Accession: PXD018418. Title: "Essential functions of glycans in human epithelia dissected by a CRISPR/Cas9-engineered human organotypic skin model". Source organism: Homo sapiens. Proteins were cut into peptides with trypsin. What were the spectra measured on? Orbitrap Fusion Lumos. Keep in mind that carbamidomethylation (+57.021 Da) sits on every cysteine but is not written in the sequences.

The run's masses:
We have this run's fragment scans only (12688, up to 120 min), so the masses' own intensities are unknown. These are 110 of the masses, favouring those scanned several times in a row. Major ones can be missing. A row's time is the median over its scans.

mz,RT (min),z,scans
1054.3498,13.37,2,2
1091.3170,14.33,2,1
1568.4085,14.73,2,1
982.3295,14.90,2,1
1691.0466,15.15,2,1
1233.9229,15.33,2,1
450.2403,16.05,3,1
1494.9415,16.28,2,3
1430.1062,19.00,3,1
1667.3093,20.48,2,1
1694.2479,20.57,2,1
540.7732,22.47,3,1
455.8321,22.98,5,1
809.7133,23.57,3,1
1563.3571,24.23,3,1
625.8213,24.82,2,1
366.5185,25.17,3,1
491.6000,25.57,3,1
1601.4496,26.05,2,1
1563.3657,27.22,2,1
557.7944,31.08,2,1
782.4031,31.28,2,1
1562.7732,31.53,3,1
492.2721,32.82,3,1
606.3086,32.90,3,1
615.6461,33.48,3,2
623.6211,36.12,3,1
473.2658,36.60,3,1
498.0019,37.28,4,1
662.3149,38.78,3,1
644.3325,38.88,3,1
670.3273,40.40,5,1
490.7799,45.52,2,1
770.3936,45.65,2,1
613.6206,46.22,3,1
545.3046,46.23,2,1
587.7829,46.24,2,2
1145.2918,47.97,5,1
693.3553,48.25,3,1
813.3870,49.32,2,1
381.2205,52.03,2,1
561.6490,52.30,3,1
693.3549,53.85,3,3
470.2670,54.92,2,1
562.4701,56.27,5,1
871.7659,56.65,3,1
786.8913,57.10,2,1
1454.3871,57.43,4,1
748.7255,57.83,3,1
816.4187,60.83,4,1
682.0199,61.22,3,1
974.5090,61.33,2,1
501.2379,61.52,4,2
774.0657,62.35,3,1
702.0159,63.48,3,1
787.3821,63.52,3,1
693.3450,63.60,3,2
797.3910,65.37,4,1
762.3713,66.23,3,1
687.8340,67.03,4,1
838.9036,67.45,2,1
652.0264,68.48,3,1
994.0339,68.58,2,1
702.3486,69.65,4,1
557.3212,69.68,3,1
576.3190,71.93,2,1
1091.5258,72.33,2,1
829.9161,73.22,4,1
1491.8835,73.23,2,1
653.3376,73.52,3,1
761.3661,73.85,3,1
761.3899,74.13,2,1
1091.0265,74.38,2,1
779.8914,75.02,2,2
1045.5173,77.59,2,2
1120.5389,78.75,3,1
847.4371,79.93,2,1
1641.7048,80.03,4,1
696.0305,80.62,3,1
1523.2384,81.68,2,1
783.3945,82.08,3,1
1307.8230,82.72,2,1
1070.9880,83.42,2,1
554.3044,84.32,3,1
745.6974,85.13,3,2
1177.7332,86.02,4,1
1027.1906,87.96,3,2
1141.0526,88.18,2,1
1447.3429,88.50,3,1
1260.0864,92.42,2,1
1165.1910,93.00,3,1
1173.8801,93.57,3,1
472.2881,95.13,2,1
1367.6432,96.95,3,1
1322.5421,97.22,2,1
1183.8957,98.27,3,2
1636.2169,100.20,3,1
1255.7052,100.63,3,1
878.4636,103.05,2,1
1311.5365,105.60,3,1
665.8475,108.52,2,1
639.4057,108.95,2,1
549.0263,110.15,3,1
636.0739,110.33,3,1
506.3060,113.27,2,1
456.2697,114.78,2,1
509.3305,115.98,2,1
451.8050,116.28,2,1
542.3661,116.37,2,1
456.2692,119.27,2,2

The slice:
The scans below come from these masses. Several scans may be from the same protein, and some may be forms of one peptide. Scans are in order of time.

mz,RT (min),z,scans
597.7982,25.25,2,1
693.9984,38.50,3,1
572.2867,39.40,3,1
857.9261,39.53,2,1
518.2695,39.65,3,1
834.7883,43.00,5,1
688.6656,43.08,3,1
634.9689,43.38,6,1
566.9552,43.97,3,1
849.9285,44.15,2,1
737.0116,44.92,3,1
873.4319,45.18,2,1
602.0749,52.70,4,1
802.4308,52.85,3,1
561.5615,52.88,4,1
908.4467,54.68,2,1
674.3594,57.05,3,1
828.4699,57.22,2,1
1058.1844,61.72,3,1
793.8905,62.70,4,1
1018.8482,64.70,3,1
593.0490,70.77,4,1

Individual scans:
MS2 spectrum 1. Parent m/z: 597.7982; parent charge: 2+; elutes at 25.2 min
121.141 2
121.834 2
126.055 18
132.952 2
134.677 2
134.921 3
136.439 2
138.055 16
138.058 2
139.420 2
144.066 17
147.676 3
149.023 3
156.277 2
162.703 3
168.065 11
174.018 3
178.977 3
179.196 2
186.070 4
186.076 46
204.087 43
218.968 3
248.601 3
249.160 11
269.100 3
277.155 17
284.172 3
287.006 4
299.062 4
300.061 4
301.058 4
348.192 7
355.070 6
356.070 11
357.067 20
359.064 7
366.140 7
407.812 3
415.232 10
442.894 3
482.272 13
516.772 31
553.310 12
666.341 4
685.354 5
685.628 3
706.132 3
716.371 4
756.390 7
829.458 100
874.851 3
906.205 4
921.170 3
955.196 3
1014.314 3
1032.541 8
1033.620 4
Candidate sequences:
1) LYAPT(+365.13)HK (probable, 90%)
Protein: Golgi integral membrane protein 4 (GOLIM4, O00461)
Peak labels: 138.055 oxonium HexNAc fragment | 144.066 oxonium HexNAc fragment | 168.065 oxonium HexNAc-2H2O | 186.076 oxonium HexNAc-H2O | 204.087 oxonium HexNAc | 249.160 a2 | 277.155 b2 | 284.172 y2 | 348.192 b3 | 366.140 oxonium HexHexNAc | 415.232 Y0++ | 482.272 y4 | 516.772 Y1++ | 553.310 y5 | 716.371 y6 | 829.458 Y0 | 1032.541 Y1

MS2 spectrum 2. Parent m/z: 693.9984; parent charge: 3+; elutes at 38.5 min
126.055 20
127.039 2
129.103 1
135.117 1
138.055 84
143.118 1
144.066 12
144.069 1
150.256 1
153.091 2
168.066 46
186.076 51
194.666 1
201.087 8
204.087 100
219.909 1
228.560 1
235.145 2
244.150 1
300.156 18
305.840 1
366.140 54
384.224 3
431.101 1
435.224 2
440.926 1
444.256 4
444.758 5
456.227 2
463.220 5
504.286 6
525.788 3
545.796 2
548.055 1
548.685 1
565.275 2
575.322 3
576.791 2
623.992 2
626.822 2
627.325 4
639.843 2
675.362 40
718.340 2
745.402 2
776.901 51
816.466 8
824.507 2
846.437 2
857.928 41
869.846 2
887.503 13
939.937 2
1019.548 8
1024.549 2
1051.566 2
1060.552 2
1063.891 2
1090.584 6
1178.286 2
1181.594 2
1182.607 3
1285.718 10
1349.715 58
Candidate sequences:
1) AEVYPS(+730.26)AKPM(+15.99)IK (probable, 90%)
Protein: Golgi integral membrane protein 4 (GOLIM4, O00461)
Peak labels: 129.103 y1-H2O | 138.055 oxonium HexNAc fragment | 144.066 oxonium HexNAc fragment | 168.066 oxonium HexNAc-2H2O | 186.076 oxonium HexNAc-H2O | 201.087 b2 | 204.087 oxonium HexNAc | 300.156 b3 | 366.140 oxonium HexHexNAc | 384.224 internal PSAK | 435.224 a4 | 444.256 y8++ | 444.758 y8++ iso1 | 463.220 b4 | 504.286 y4 | 525.788 y9++ | 575.322 y10++ | 639.843 y11++ | 675.362 Y0++ | 718.340 b7 | 776.901 Y1++ | 846.437 b8 | 887.503 y8 | 1349.715 Y0

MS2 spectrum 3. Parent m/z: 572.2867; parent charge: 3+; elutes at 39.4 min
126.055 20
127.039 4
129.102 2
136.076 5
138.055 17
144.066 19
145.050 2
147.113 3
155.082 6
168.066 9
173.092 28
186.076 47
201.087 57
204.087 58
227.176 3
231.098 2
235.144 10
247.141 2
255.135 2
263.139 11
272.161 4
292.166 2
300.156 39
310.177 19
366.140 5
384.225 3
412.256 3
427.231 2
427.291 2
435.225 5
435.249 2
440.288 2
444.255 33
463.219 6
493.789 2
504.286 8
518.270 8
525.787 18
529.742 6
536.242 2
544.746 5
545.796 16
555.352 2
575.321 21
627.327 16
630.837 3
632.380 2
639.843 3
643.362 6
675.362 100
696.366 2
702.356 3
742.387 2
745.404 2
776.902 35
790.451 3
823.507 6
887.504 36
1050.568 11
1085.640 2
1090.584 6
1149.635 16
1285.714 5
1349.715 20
Candidate sequences:
1) AEVYPS(+365.13)AKPM(+15.99)IK (probable, 90%)
Protein: Golgi integral membrane protein 4 (GOLIM4, O00461)
Peak labels: 129.102 y1-H2O | 136.076 immonium Y | 138.055 oxonium HexNAc fragment | 144.066 oxonium HexNAc fragment | 147.113 y1 | 168.066 oxonium HexNAc-2H2O | 173.092 a2 | 186.076 oxonium HexNAc-H2O | 201.087 b2 | 204.087 oxonium HexNAc | 235.144 internal VY-CO | 263.139 internal VY | 272.161 a3 | 300.156 b3 | 366.140 oxonium HexHexNAc | 384.225 internal PSAK | 412.256 y8-CH4SO++ | 435.225 a4 | 435.249 y8-H2O++ | 440.288 y4-CH4SO | 444.255 y8++ | 463.219 b4 | 493.789 y9-CH4SO++ | 504.286 y4 | 518.270 Y1+++ | 525.787 y9++ | 575.321 y10++ | 630.837 y11-H2O++ | 632.380 y5 | 639.843 y11++ | 675.362 Y0++ | 776.902 Y1++ | 790.451 y7 | 823.507 y8-CH4SO | 887.504 y8 | 1050.568 y9 | 1085.640 y10-CH4SO | 1149.635 y10 | 1349.715 Y0

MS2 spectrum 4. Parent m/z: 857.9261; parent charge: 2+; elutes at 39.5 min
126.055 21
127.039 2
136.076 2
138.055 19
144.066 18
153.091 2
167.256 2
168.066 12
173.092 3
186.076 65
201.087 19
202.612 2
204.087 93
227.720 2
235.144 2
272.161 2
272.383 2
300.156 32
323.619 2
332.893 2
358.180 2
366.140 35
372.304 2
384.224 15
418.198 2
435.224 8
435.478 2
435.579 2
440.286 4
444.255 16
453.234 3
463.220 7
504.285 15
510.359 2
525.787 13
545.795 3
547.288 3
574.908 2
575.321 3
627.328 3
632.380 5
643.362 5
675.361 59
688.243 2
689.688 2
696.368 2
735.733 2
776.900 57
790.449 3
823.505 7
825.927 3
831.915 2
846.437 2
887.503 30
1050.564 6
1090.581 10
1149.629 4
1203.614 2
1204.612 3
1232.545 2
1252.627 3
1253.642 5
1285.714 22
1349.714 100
Candidate sequences:
1) AEVYPS(+365.13)AKPM(+15.99)IK (probable, 90%)
Protein: Golgi integral membrane protein 4 (GOLIM4, O00461)
Peak labels: 136.076 immonium Y | 138.055 oxonium HexNAc fragment | 144.066 oxonium HexNAc fragment | 168.066 oxonium HexNAc-2H2O | 173.092 a2 | 186.076 oxonium HexNAc-H2O | 201.087 b2 | 204.087 oxonium HexNAc | 272.161 a3 | 300.156 b3 | 358.180 internal PM(+15.99)I | 366.140 oxonium HexHexNAc | 384.224 internal PSAK | 435.224 a4 | 440.286 y4-CH4SO | 444.255 y8++ | 463.220 b4 | 504.285 y4 | 525.787 y9++ | 575.321 y10++ | 632.380 y5 | 675.361 Y0++ | 776.900 Y1++ | 790.449 y7 | 823.505 y8-CH4SO | 825.927 parent-CH4SO++ | 846.437 b8 | 887.503 y8 | 1050.564 y9 | 1149.629 y10 | 1203.614 b11 | 1204.612 b11 iso1 | 1349.714 Y0

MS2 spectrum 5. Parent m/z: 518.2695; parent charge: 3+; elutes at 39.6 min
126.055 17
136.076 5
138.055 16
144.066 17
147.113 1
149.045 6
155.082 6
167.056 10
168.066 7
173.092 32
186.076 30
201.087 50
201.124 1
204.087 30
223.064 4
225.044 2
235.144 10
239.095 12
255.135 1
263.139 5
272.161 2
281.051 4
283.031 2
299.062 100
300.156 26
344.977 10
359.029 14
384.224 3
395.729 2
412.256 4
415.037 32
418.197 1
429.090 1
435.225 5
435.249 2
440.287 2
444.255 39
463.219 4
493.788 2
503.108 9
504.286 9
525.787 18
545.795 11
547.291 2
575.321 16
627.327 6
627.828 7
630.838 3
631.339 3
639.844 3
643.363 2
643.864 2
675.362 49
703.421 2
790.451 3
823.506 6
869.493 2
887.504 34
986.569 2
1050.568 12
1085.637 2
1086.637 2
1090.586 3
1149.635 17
Candidate sequences:
1) AEVYPS(+203.08)AKPM(+15.99)IK (probable, 90%)
Protein: Golgi integral membrane protein 4 (GOLIM4, O00461)
Peak labels: 136.076 immonium Y | 138.055 oxonium HexNAc fragment | 144.066 oxonium HexNAc fragment | 147.113 y1 | 168.066 oxonium HexNAc-2H2O | 173.092 a2 | 186.076 oxonium HexNAc-H2O | 201.087 b2 | 204.087 oxonium HexNAc | 235.144 internal VY-CO | 263.139 internal VY | 272.161 a3 | 300.156 b3 | 384.224 internal PSAK | 395.729 y7++ | 412.256 y8-CH4SO++ | 435.225 a4 | 435.249 y8-H2O++ | 440.287 y4-CH4SO | 444.255 y8++ | 463.219 b4 | 493.788 y9-CH4SO++ | 504.286 y4 | 525.787 y9++ | 575.321 y10++ | 630.838 y11-H2O++ | 631.339 y11-H2O++ iso1 | 639.844 y11++ | 675.362 Y0++ | 703.421 y6 | 790.451 y7 | 823.506 y8-CH4SO | 869.493 y8-H2O | 887.504 y8 | 986.569 y9-CH4SO | 1050.568 y9 | 1085.637 y10-CH4SO | 1086.637 y10-CH4SO iso1 | 1149.635 y10

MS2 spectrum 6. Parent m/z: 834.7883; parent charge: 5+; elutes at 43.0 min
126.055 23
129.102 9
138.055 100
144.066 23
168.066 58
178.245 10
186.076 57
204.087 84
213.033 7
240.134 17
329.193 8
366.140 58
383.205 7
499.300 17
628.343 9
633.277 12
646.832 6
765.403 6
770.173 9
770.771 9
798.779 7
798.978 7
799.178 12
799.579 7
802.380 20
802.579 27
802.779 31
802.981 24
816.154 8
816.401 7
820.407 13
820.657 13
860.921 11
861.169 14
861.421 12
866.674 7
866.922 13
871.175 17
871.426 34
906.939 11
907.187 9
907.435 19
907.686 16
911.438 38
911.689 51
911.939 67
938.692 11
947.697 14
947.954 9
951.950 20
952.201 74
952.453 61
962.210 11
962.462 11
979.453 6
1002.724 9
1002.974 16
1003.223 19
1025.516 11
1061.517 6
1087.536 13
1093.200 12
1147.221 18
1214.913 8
Candidate sequences: not identified

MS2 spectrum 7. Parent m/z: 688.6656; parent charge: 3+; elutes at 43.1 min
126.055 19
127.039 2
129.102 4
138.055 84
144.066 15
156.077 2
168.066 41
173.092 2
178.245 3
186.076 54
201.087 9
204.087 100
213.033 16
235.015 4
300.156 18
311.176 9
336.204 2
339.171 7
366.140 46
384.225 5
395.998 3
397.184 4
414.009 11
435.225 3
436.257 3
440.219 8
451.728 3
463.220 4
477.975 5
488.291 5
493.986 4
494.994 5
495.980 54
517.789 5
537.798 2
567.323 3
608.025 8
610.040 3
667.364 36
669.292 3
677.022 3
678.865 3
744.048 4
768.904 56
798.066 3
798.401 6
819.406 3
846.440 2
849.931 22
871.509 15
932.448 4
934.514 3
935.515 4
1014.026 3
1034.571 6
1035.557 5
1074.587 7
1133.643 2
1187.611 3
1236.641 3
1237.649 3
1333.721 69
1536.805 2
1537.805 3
Candidate sequences:
1) AEVYPS(+730.26)AKPMIK (probable, 90%)
Protein: Golgi integral membrane protein 4 (GOLIM4, O00461)
Peak labels: 129.102 y1-H2O | 138.055 oxonium HexNAc fragment | 144.066 oxonium HexNAc fragment | 168.066 oxonium HexNAc-2H2O | 173.092 a2 | 186.076 oxonium HexNAc-H2O | 201.087 b2 | 204.087 oxonium HexNAc | 300.156 b3 | 366.140 oxonium HexHexNAc | 384.225 internal PSAK | 435.225 a4 | 436.257 y8++ | 463.220 b4 | 488.291 y4 | 517.789 y9++ | 567.323 y10++ | 667.364 Y0++ | 768.904 Y1++ | 846.440 b8 | 871.509 y8 | 1034.571 y9 | 1133.643 y10 | 1187.611 b11 | 1333.721 Y0 | 1536.805 Y1 | 1537.805 Y1 iso1

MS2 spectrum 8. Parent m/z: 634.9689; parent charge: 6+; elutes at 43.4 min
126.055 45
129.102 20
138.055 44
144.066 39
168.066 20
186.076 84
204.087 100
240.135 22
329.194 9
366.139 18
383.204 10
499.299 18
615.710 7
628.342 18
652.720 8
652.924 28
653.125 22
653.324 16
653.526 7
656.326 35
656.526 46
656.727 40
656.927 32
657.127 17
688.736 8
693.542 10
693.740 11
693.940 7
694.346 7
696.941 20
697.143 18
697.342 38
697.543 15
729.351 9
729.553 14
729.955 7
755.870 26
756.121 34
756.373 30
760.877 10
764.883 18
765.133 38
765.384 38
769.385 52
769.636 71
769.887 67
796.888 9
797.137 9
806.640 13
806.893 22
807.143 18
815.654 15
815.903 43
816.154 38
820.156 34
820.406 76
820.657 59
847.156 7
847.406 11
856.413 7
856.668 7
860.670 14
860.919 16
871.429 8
Candidate sequences: none found

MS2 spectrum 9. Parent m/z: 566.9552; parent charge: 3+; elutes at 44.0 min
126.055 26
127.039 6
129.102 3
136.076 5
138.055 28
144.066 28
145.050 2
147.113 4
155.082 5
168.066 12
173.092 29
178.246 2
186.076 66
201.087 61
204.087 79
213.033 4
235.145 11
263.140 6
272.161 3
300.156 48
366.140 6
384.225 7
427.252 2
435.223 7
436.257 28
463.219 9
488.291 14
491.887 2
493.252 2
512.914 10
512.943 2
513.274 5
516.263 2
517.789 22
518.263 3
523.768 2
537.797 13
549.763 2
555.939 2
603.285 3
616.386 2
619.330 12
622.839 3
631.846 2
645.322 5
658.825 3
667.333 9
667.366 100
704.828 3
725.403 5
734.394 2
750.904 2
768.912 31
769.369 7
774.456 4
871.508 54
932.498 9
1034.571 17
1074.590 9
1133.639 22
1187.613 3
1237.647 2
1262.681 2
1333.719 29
Candidate sequences:
1) AEVYPS(+365.13)AKPMIK (probable, 90%)
Protein: Golgi integral membrane protein 4 (GOLIM4, O00461)
Peak labels: 129.102 y1-H2O | 136.076 immonium Y | 138.055 oxonium HexNAc fragment | 144.066 oxonium HexNAc fragment | 147.113 y1 | 168.066 oxonium HexNAc-2H2O | 173.092 a2 | 186.076 oxonium HexNAc-H2O | 201.087 b2 | 204.087 oxonium HexNAc | 235.145 internal VY-CO | 263.140 internal VY | 272.161 a3 | 300.156 b3 | 366.140 oxonium HexHexNAc | 384.225 internal PSAK | 427.252 y8-H2O++ | 435.223 a4 | 436.257 y8++ | 463.219 b4 | 488.291 y4 | 512.943 Y1+++ | 517.789 y9++ | 616.386 y5 | 622.839 y11-H2O++ | 631.846 y11++ | 667.366 Y0++ | 774.456 y7 | 871.508 y8 | 1034.571 y9 | 1133.639 y10 | 1187.613 b11 | 1262.681 y11 | 1333.719 Y0

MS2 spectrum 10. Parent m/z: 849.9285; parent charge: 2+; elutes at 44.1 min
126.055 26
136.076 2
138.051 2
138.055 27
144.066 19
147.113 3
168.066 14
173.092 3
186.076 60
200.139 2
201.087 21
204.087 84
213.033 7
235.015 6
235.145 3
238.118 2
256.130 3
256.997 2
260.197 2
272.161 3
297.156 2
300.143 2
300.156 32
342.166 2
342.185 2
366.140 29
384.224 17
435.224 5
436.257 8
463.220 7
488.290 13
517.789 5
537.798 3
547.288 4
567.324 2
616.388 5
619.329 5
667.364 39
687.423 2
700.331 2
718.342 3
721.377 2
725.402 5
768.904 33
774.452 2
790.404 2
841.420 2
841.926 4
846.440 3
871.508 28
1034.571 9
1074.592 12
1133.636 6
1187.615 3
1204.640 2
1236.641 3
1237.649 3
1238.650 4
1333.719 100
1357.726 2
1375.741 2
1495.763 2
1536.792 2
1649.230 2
Candidate sequences:
1) AEVYPS(+365.13)AKPMIK (probable, 90%)
Protein: Golgi integral membrane protein 4 (GOLIM4, O00461)
Peak labels: 136.076 immonium Y | 138.055 oxonium HexNAc fragment | 144.066 oxonium HexNAc fragment | 147.113 y1 | 168.066 oxonium HexNAc-2H2O | 173.092 a2 | 186.076 oxonium HexNAc-H2O | 200.139 internal AK | 201.087 b2 | 204.087 oxonium HexNAc | 238.118 internal PSA-H2O | 256.130 internal PSA | 260.197 y2 | 272.161 a3 | 300.156 b3 | 342.185 internal PMI | 366.140 oxonium HexHexNAc | 384.224 internal PSAK | 435.224 a4 | 436.257 y8++ | 463.220 b4 | 488.290 y4 | 517.789 y9++ | 567.324 y10++ | 616.388 y5 | 667.364 Y0++ | 687.423 y6 | 700.331 b7-H2O | 718.342 b7 | 768.904 Y1++ | 774.452 y7 | 846.440 b8 | 871.508 y8 | 1034.571 y9 | 1133.636 y10 | 1187.615 b11 | 1333.719 Y0 | 1536.792 Y1

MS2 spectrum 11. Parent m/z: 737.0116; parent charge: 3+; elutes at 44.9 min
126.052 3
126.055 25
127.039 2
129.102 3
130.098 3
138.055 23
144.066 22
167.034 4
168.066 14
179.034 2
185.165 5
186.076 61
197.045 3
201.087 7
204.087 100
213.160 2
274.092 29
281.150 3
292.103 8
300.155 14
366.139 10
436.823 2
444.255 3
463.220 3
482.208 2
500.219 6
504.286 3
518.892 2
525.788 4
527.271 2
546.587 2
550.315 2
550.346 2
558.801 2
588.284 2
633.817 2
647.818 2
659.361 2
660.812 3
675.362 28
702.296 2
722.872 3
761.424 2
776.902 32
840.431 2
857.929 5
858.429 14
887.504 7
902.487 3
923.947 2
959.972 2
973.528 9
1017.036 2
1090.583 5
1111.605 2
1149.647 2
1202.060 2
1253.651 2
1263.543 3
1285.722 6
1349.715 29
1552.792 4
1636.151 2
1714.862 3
Candidate sequences: unassigned

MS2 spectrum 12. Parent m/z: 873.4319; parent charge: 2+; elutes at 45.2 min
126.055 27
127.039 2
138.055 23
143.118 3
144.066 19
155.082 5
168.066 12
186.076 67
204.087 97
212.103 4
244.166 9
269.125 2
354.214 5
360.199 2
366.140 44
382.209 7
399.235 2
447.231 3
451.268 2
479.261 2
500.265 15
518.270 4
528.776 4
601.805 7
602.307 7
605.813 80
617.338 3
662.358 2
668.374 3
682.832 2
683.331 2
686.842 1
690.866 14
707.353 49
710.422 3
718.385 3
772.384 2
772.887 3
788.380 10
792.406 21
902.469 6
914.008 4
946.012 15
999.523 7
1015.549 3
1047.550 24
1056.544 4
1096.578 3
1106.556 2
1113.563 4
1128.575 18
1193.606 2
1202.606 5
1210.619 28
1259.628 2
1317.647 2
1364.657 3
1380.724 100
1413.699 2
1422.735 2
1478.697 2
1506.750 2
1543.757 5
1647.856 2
Candidate sequences:
1) GLPGGPPSTVASGAGR with O-linked sugar of composition HexNAc1Hex1 (+365.132 Da); the site is not settled (probable, 90%)
Protein: Store-operated calcium entry regulator STIMATE (STIMATE, Q86TL2)
Peak labels: 138.055 oxonium HexNAc fragment | 143.118 a2 | 144.066 oxonium HexNAc fragment | 155.082 internal PG | 168.066 oxonium HexNAc-2H2O | 186.076 oxonium HexNAc-H2O | 204.087 oxonium HexNAc | 212.103 internal PGG | 354.214 a5 | 360.199 y4 | 366.140 oxonium HexHexNAc | 382.209 b5 | 447.231 y5 | 451.268 a6 | 479.261 b6 | 500.265 y11++ | 518.270 y6 | 528.776 y12++ | 605.813 y14++ | 617.338 y7 | 662.358 y15++ | 690.866 Y0++ | 718.385 y8 | 792.406 Y1++ | 902.469 y10 | 999.523 y11 | 1056.544 y12 | 1113.563 y13 | 1210.619 y14 | 1380.724 Y0

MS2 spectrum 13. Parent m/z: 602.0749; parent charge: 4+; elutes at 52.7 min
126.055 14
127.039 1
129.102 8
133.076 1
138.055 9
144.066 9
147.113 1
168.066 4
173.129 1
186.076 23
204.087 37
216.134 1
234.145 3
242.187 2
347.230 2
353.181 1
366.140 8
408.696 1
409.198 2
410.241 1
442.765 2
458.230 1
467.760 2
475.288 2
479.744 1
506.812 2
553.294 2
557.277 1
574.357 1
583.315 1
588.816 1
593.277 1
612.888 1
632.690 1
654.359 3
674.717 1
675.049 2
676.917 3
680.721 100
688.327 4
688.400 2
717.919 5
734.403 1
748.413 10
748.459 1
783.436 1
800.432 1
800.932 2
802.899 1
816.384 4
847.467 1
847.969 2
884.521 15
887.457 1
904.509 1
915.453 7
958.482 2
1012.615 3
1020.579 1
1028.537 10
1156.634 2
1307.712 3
Candidate sequences:
1) VERSTDQVIKPVNVGALSK plus O-linked sugar of composition HexNAc1Hex1 (+365.132 Da), site not determined (probable, 90%)
Protein: Protein-tyrosine sulfotransferase 1 (TPST1, O60507)
Peak labels: 129.102 y1-H2O | 138.055 oxonium HexNAc fragment | 144.066 oxonium HexNAc fragment | 147.113 y1 | 168.066 oxonium HexNAc-2H2O | 186.076 oxonium HexNAc-H2O | 204.087 oxonium HexNAc | 216.134 y2-H2O | 234.145 y2 | 242.187 internal IK | 347.230 y3 | 366.140 oxonium HexHexNAc | 408.696 b7++ | 410.241 internal PVNV | 442.765 y9++ | 458.230 b8++ | 475.288 y5 | 506.812 y10++ | 574.357 y6 | 612.888 y12++ | 676.917 y13++ | 680.721 Y0+++ | 688.327 b6 | 688.400 y7 | 748.413 Y1+++ | 783.436 b14++ | 816.384 b7 | 847.467 b16++ | 847.969 b16++ iso1 | 884.521 y9 | 887.457 a8 | 915.453 b8 | 1012.615 y10 | 1020.579 Y0++ | 1028.537 b9 | 1156.634 b10

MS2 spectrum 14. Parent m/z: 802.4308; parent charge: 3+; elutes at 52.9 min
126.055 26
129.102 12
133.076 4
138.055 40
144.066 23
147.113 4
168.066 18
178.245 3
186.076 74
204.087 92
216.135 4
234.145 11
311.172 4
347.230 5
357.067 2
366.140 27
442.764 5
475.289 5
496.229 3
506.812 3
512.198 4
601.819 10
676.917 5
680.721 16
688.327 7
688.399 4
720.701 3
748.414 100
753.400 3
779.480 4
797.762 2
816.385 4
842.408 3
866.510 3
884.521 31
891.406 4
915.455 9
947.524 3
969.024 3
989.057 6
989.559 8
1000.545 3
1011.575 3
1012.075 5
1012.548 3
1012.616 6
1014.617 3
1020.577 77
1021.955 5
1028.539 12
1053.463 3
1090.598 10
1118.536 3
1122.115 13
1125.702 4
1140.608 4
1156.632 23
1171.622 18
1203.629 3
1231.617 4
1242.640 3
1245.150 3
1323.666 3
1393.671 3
Candidate sequences:
1) VERSTDQVIKPVNVGALSK plus O-linked sugar of composition HexNAc1Hex1 (+365.132 Da), site not determined (probable, 90%)
Protein: Protein-tyrosine sulfotransferase 1 (TPST1, O60507)
Peak labels: 129.102 y1-H2O | 138.055 oxonium HexNAc fragment | 144.066 oxonium HexNAc fragment | 147.113 y1 | 168.066 oxonium HexNAc-2H2O | 186.076 oxonium HexNAc-H2O | 204.087 oxonium HexNAc | 216.135 y2-H2O | 234.145 y2 | 311.172 internal PVN | 347.230 y3 | 366.140 oxonium HexHexNAc | 442.764 y9++ | 475.289 y5 | 506.812 y10++ | 676.917 y13++ | 680.721 Y0+++ | 688.327 b6 | 688.399 y7 | 748.414 Y1+++ | 816.385 b7 | 866.510 y9-H2O | 884.521 y9 | 915.455 b8 | 947.524 b18++ | 1000.545 a9 | 1012.616 y10 | 1020.577 Y0++ | 1028.539 b9 | 1122.115 Y1++ | 1125.702 y11 | 1156.632 b10

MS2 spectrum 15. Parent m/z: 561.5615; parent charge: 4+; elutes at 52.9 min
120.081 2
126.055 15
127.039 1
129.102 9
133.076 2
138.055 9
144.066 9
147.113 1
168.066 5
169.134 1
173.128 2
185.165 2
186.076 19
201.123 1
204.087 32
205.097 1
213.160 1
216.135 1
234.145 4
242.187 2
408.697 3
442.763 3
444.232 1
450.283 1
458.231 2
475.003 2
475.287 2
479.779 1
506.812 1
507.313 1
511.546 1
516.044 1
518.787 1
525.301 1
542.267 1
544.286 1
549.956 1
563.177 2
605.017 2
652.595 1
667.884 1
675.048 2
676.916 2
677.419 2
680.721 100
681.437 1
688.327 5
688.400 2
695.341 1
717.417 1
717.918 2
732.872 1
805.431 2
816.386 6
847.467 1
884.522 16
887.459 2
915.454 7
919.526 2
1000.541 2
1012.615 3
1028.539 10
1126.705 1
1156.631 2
Candidate sequences:
1) VERSTDQVIKPVNVGALSK with O-linked sugar of composition HexNAc1 (+203.079 Da); the site is not settled (probable, 90%)
Protein: Protein-tyrosine sulfotransferase 1 (TPST1, O60507)
Peak labels: 129.102 y1-H2O | 138.055 oxonium HexNAc fragment | 144.066 oxonium HexNAc fragment | 147.113 y1 | 168.066 oxonium HexNAc-2H2O | 185.165 internal VI-CO | 186.076 oxonium HexNAc-H2O | 201.123 a2 | 204.087 oxonium HexNAc | 213.160 internal VI | 216.135 y2-H2O | 234.145 y2 | 242.187 internal IK | 408.697 b7++ | 442.763 y9++ | 458.231 b8++ | 475.287 y5 | 506.812 y10++ | 507.313 y10++ iso1 | 676.916 y13++ | 677.419 y13++ iso1 | 680.721 Y0+++ | 688.327 b6 | 688.400 y7 | 816.386 b7 | 847.467 b16++ | 884.522 y9 | 887.459 a8 | 915.454 b8 | 1000.541 a9 | 1012.615 y10 | 1028.539 b9 | 1156.631 b10

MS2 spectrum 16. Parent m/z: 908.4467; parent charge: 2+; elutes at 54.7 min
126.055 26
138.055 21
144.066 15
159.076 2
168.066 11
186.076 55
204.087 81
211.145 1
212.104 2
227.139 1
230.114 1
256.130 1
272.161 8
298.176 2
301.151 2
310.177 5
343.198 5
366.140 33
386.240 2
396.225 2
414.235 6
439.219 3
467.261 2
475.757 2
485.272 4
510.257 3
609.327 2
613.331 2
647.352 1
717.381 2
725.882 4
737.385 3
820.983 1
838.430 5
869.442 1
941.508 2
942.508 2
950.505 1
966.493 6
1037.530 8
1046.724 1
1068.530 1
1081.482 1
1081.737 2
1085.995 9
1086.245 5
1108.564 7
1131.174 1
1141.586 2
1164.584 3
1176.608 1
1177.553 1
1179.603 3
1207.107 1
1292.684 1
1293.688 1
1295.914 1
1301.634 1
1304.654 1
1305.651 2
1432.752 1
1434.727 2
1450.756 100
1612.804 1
Candidate sequences:
1) SALAAAQTQVAEYK + O-linked sugar of composition HexNAc1Hex1 (+365.132 Da) (site open) (probable, 90%)
Protein: Golgi integral membrane protein 4 (GOLIM4, O00461)
Peak labels: 138.055 oxonium HexNAc fragment | 144.066 oxonium HexNAc fragment | 159.076 b2 | 168.066 oxonium HexNAc-2H2O | 186.076 oxonium HexNAc-H2O | 204.087 oxonium HexNAc | 212.104 internal QT-H2O | 230.114 internal QT | 272.161 b3 | 301.151 internal AQT | 310.177 y2 | 343.198 b4 | 366.140 oxonium HexHexNAc | 386.240 a5 | 396.225 b5-H2O | 414.235 b5 | 439.219 y3 | 467.261 b6-H2O | 485.272 b6 | 510.257 y4 | 609.327 y5 | 613.331 b7 | 725.882 Y0++ | 737.385 y6 | 838.430 y7 | 941.508 b10 | 942.508 b10 iso1 | 966.493 y8 | 1037.530 y9 | 1108.564 y10 | 1141.586 b12 | 1179.603 y11 | 1292.684 y12 | 1293.688 y12 iso1 | 1304.654 b13 | 1305.651 b13 iso1 | 1450.756 Y0

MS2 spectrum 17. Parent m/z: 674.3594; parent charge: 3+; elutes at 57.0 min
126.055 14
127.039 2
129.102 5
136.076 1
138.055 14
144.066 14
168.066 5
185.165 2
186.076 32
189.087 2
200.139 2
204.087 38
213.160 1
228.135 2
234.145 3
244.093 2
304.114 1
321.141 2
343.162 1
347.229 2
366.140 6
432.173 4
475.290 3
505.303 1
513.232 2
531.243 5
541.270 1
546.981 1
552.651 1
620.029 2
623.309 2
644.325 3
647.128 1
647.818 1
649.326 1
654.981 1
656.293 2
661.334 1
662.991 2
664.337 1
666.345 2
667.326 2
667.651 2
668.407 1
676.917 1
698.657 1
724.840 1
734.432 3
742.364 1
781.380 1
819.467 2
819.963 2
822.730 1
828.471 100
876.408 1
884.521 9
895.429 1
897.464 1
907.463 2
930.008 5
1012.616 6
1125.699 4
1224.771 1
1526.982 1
Candidate sequences:
1) STDQVIKPVNVGALSK plus O-linked sugar of composition HexNAc1Hex1 (+365.132 Da), site not determined (probable, 90%)
Protein: Protein-tyrosine sulfotransferase 1 (TPST1, O60507)
Peak labels: 129.102 y1-H2O | 138.055 oxonium HexNAc fragment | 144.066 oxonium HexNAc fragment | 168.066 oxonium HexNAc-2H2O | 185.165 internal VI-CO | 186.076 oxonium HexNAc-H2O | 189.087 b2 | 200.139 internal QV-CO | 204.087 oxonium HexNAc | 213.160 internal VI | 228.135 internal QV | 234.145 y2 | 244.093 internal DQ | 304.114 b3 | 343.162 internal DQV | 347.229 y3 | 366.140 oxonium HexHexNAc | 432.173 b4 | 475.290 y5 | 513.232 b5-H2O | 531.243 b5 | 552.651 Y0+++ | 644.325 b6 | 668.407 y13-NH3++ | 676.917 y13++ | 734.432 y14++ | 828.471 Y0++ | 884.521 y9 | 930.008 Y1++ | 1012.616 y10 | 1125.699 y11 | 1224.771 y12

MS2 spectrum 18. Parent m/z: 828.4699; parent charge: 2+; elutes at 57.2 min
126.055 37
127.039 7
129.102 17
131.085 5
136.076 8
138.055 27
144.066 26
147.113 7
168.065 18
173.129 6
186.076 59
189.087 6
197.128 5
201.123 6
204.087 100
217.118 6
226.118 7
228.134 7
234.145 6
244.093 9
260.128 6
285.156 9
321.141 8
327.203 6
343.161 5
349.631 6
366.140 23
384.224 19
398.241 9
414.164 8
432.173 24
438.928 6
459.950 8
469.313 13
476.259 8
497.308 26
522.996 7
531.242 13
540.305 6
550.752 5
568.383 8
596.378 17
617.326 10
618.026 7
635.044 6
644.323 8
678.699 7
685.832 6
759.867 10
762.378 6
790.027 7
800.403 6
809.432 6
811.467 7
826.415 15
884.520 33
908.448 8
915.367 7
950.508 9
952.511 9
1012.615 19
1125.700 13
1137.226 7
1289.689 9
Candidate sequences:
1) STDQVIKPVNVGALSK (probable, 90%)
Protein: Protein-tyrosine sulfotransferase 1 (TPST1, O60507)
Peak labels: 129.102 y1-H2O | 147.113 y1 | 189.087 b2 | 217.118 y2-NH3 | 234.145 y2 | 414.164 b4-H2O | 432.173 b4 | 476.259 b9-NH3++ | 531.242 b5 | 644.323 b6 | 884.520 y9 | 1012.615 y10 | 1125.700 y11

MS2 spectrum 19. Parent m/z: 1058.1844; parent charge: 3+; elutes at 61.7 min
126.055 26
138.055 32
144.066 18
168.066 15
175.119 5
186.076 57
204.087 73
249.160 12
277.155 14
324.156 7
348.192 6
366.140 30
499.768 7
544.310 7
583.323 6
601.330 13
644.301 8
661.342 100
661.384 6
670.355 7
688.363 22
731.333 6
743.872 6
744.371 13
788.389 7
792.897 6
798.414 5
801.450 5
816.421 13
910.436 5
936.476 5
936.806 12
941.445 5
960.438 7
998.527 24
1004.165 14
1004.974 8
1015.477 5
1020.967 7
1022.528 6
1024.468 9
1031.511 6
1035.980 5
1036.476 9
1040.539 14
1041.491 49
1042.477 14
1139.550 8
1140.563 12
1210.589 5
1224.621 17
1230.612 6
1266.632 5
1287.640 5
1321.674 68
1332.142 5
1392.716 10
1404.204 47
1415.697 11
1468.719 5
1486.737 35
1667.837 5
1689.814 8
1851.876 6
Candidate sequences:
1) LYAPT(+365.13)HKEAEFQAPPEPIQQEVER (probable, 90%)
Protein: Golgi integral membrane protein 4 (GOLIM4, O00461)
Peak labels: 138.055 oxonium HexNAc fragment | 144.066 oxonium HexNAc fragment | 168.066 oxonium HexNAc-2H2O | 175.119 y1 | 186.076 oxonium HexNAc-H2O | 204.087 oxonium HexNAc | 249.160 a2 | 277.155 b2 | 324.156 internal PPE | 348.192 b3 | 366.140 oxonium HexHexNAc | 499.768 y8++ | 661.342 y11++ | 743.872 b13++ | 788.389 y6 | 936.476 Y0+++ | 936.806 Y0+++ iso1 | 998.527 y8 | 1004.165 Y1+++ | 1140.563 b10 | 1224.621 y10 | 1230.612 y21++ | 1287.640 b11 | 1321.674 y11 | 1392.716 y12 | 1404.204 Y0++ | 1415.697 b12 | 1468.719 b13-H2O | 1486.737 b13 | 1667.837 y14

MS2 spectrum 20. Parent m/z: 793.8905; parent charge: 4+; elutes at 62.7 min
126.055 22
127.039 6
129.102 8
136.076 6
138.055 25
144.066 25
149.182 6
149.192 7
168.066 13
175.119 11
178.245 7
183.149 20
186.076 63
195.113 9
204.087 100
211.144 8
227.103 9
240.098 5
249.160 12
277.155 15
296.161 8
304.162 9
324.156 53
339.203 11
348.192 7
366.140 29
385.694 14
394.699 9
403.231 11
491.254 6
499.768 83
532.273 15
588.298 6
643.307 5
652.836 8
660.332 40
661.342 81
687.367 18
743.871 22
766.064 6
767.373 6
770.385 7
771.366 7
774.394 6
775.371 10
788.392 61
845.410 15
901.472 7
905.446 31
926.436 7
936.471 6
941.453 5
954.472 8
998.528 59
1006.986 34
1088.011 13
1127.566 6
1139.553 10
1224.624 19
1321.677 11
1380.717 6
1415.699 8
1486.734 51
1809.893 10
Candidate sequences:
1) LYAPT(+365.13)HKEAEFQAPPEPIQQEVER (probable, 90%)
Protein: Golgi integral membrane protein 4 (GOLIM4, O00461)
Peak labels: 136.076 immonium Y | 138.055 oxonium HexNAc fragment | 144.066 oxonium HexNAc fragment | 168.066 oxonium HexNAc-2H2O | 175.119 y1 | 183.149 internal PI-CO | 186.076 oxonium HexNAc-H2O | 195.113 internal PP | 204.087 oxonium HexNAc | 211.144 internal PI | 227.103 internal PE | 249.160 a2 | 277.155 b2 | 304.162 y2 | 324.156 internal PPE | 339.203 internal PIQ | 348.192 b3 | 366.140 oxonium HexHexNAc | 385.694 y6-H2O++ | 394.699 y6++ | 403.231 y3 | 491.254 y8-NH3++ | 499.768 y8++ | 532.273 y4 | 643.307 y5-NH3 | 660.332 y5 | 661.342 y11++ | 743.871 b13++ | 770.385 y6-H2O | 771.366 y6-NH3 | 788.392 y6 | 901.472 y7 | 905.446 b16++ | 936.471 Y0+++ | 998.528 y8 | 1127.566 y9 | 1224.624 y10 | 1321.677 y11 | 1415.699 b12 | 1486.734 b13 | 1809.893 b16

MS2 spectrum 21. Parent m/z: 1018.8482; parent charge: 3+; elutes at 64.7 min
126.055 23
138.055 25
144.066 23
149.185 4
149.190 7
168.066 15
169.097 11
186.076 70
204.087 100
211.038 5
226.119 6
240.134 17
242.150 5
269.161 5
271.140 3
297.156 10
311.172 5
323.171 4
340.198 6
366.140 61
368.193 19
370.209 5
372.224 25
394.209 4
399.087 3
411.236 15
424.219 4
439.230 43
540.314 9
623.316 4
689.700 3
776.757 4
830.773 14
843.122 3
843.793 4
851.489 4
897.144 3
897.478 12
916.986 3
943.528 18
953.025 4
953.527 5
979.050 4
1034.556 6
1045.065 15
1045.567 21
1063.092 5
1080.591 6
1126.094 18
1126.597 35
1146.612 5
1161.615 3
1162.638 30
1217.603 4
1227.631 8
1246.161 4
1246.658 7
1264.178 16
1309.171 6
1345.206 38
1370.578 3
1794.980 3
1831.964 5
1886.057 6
Candidate sequences: not identified

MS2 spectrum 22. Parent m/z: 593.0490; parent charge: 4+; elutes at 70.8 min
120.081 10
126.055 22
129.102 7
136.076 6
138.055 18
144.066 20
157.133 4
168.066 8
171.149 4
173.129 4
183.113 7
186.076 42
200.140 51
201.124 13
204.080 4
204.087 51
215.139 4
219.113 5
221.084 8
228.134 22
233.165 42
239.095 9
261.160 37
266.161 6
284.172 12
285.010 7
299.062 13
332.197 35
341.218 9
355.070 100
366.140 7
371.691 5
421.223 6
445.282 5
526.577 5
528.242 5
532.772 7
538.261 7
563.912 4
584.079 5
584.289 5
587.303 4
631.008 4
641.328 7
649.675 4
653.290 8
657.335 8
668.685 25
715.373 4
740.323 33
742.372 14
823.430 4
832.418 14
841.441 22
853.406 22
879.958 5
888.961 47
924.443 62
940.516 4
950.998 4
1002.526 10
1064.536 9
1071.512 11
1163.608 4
Candidate sequences:
1) NLLSEHEQLVVTLEDHK with O-linked sugar of composition HexNAc1Hex1 (+365.132 Da); the site is not settled (probable, 90%)
Protein: Golgi integral membrane protein 4 (GOLIM4, O00461)
Peak labels: 129.102 y1-H2O | 138.055 oxonium HexNAc fragment | 144.066 oxonium HexNAc fragment | 168.066 oxonium HexNAc-2H2O | 173.129 internal LS-CO | 183.113 internal LS-H2O | 186.076 oxonium HexNAc-H2O | 200.140 a2 | 201.124 internal LS | 204.087 oxonium HexNAc | 215.139 internal TL | 228.134 b2 | 266.161 y2-H2O | 284.172 y2 | 341.218 b3 | 366.140 oxonium HexHexNAc | 371.691 y6++ | 421.223 y7++ | 528.242 y4 | 532.772 b9++ | 641.328 y5 | 668.685 Y0+++ | 715.373 y12-H2O++ | 742.372 y6 | 823.430 y7-H2O | 832.418 y14++ | 841.441 y7 | 879.958 y15-H2O++ | 888.961 y15++ | 940.516 y8 | 1002.526 Y0++ | 1064.536 b9 | 1163.608 b10

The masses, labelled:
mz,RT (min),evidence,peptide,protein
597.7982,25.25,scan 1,LYAPT(+365.13)HK,GOLIM4
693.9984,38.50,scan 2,AEVYPS(+730.26)AKPM(+15.99)IK,GOLIM4
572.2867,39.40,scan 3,AEVYPS(+365.13)AKPM(+15.99)IK,GOLIM4
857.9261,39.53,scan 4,AEVYPS(+365.13)AKPM(+15.99)IK,GOLIM4
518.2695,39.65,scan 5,AEVYPS(+203.08)AKPM(+15.99)IK,GOLIM4
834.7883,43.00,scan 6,unassigned,-
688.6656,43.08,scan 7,AEVYPS(+730.26)AKPMIK,GOLIM4
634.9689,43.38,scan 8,unassigned,-
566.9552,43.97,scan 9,AEVYPS(+365.13)AKPMIK,GOLIM4
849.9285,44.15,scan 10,AEVYPS(+365.13)AKPMIK,GOLIM4
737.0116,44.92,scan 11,unassigned,-
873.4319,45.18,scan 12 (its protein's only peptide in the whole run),GLPGGPPSTVASGAGR with O-linked sugar of composition HexNAc1Hex1 (+365.132 Da) (unlocalised),STIMATE (rests on one peptide)
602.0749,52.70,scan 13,VERSTDQVIKPVNVGALSK + O-linked sugar of composition HexNAc1Hex1 (+365.132 Da) (site open),TPST1
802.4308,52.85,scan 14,VERSTDQVIKPVNVGALSK with O-linked sugar of composition HexNAc1Hex1 (+365.132 Da) (unlocalised),TPST1
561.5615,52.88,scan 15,"VERSTDQVIKPVNVGALSK and O-linked sugar of composition HexNAc1 (+203.079 Da), position not fixed by the fragments",TPST1
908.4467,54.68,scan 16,SALAAAQTQVAEYK with O-linked sugar of composition HexNAc1Hex1 (+365.132 Da) (unlocalised),GOLIM4
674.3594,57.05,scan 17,"STDQVIKPVNVGALSK plus O-linked sugar of composition HexNAc1Hex1 (+365.132 Da), site not determined",TPST1
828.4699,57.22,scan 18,STDQVIKPVNVGALSK,TPST1
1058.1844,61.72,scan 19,LYAPT(+365.13)HKEAEFQAPPEPIQQEVER,GOLIM4
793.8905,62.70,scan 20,LYAPT(+365.13)HKEAEFQAPPEPIQQEVER,GOLIM4
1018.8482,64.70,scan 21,unassigned,-
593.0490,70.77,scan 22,NLLSEHEQLVVTLEDHK + O-linked sugar of composition HexNAc1Hex1 (+365.132 Da) (site open),GOLIM4

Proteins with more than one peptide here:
- Scans 1, 2, 3, 4, 5, 7, 9, 10, 16, 19, 20 and 22: 5 peptides of Golgi integral membrane protein 4 (GOLIM4, O00461). These scans cover residues 205-235, 304-327 and 391-402 of its 696 residues.
- Scans 13, 14, 15, 17 and 18: 2 peptides of Protein-tyrosine sulfotransferase 1 (TPST1, O60507). These scans cover residues 283-301 of its 370 residues.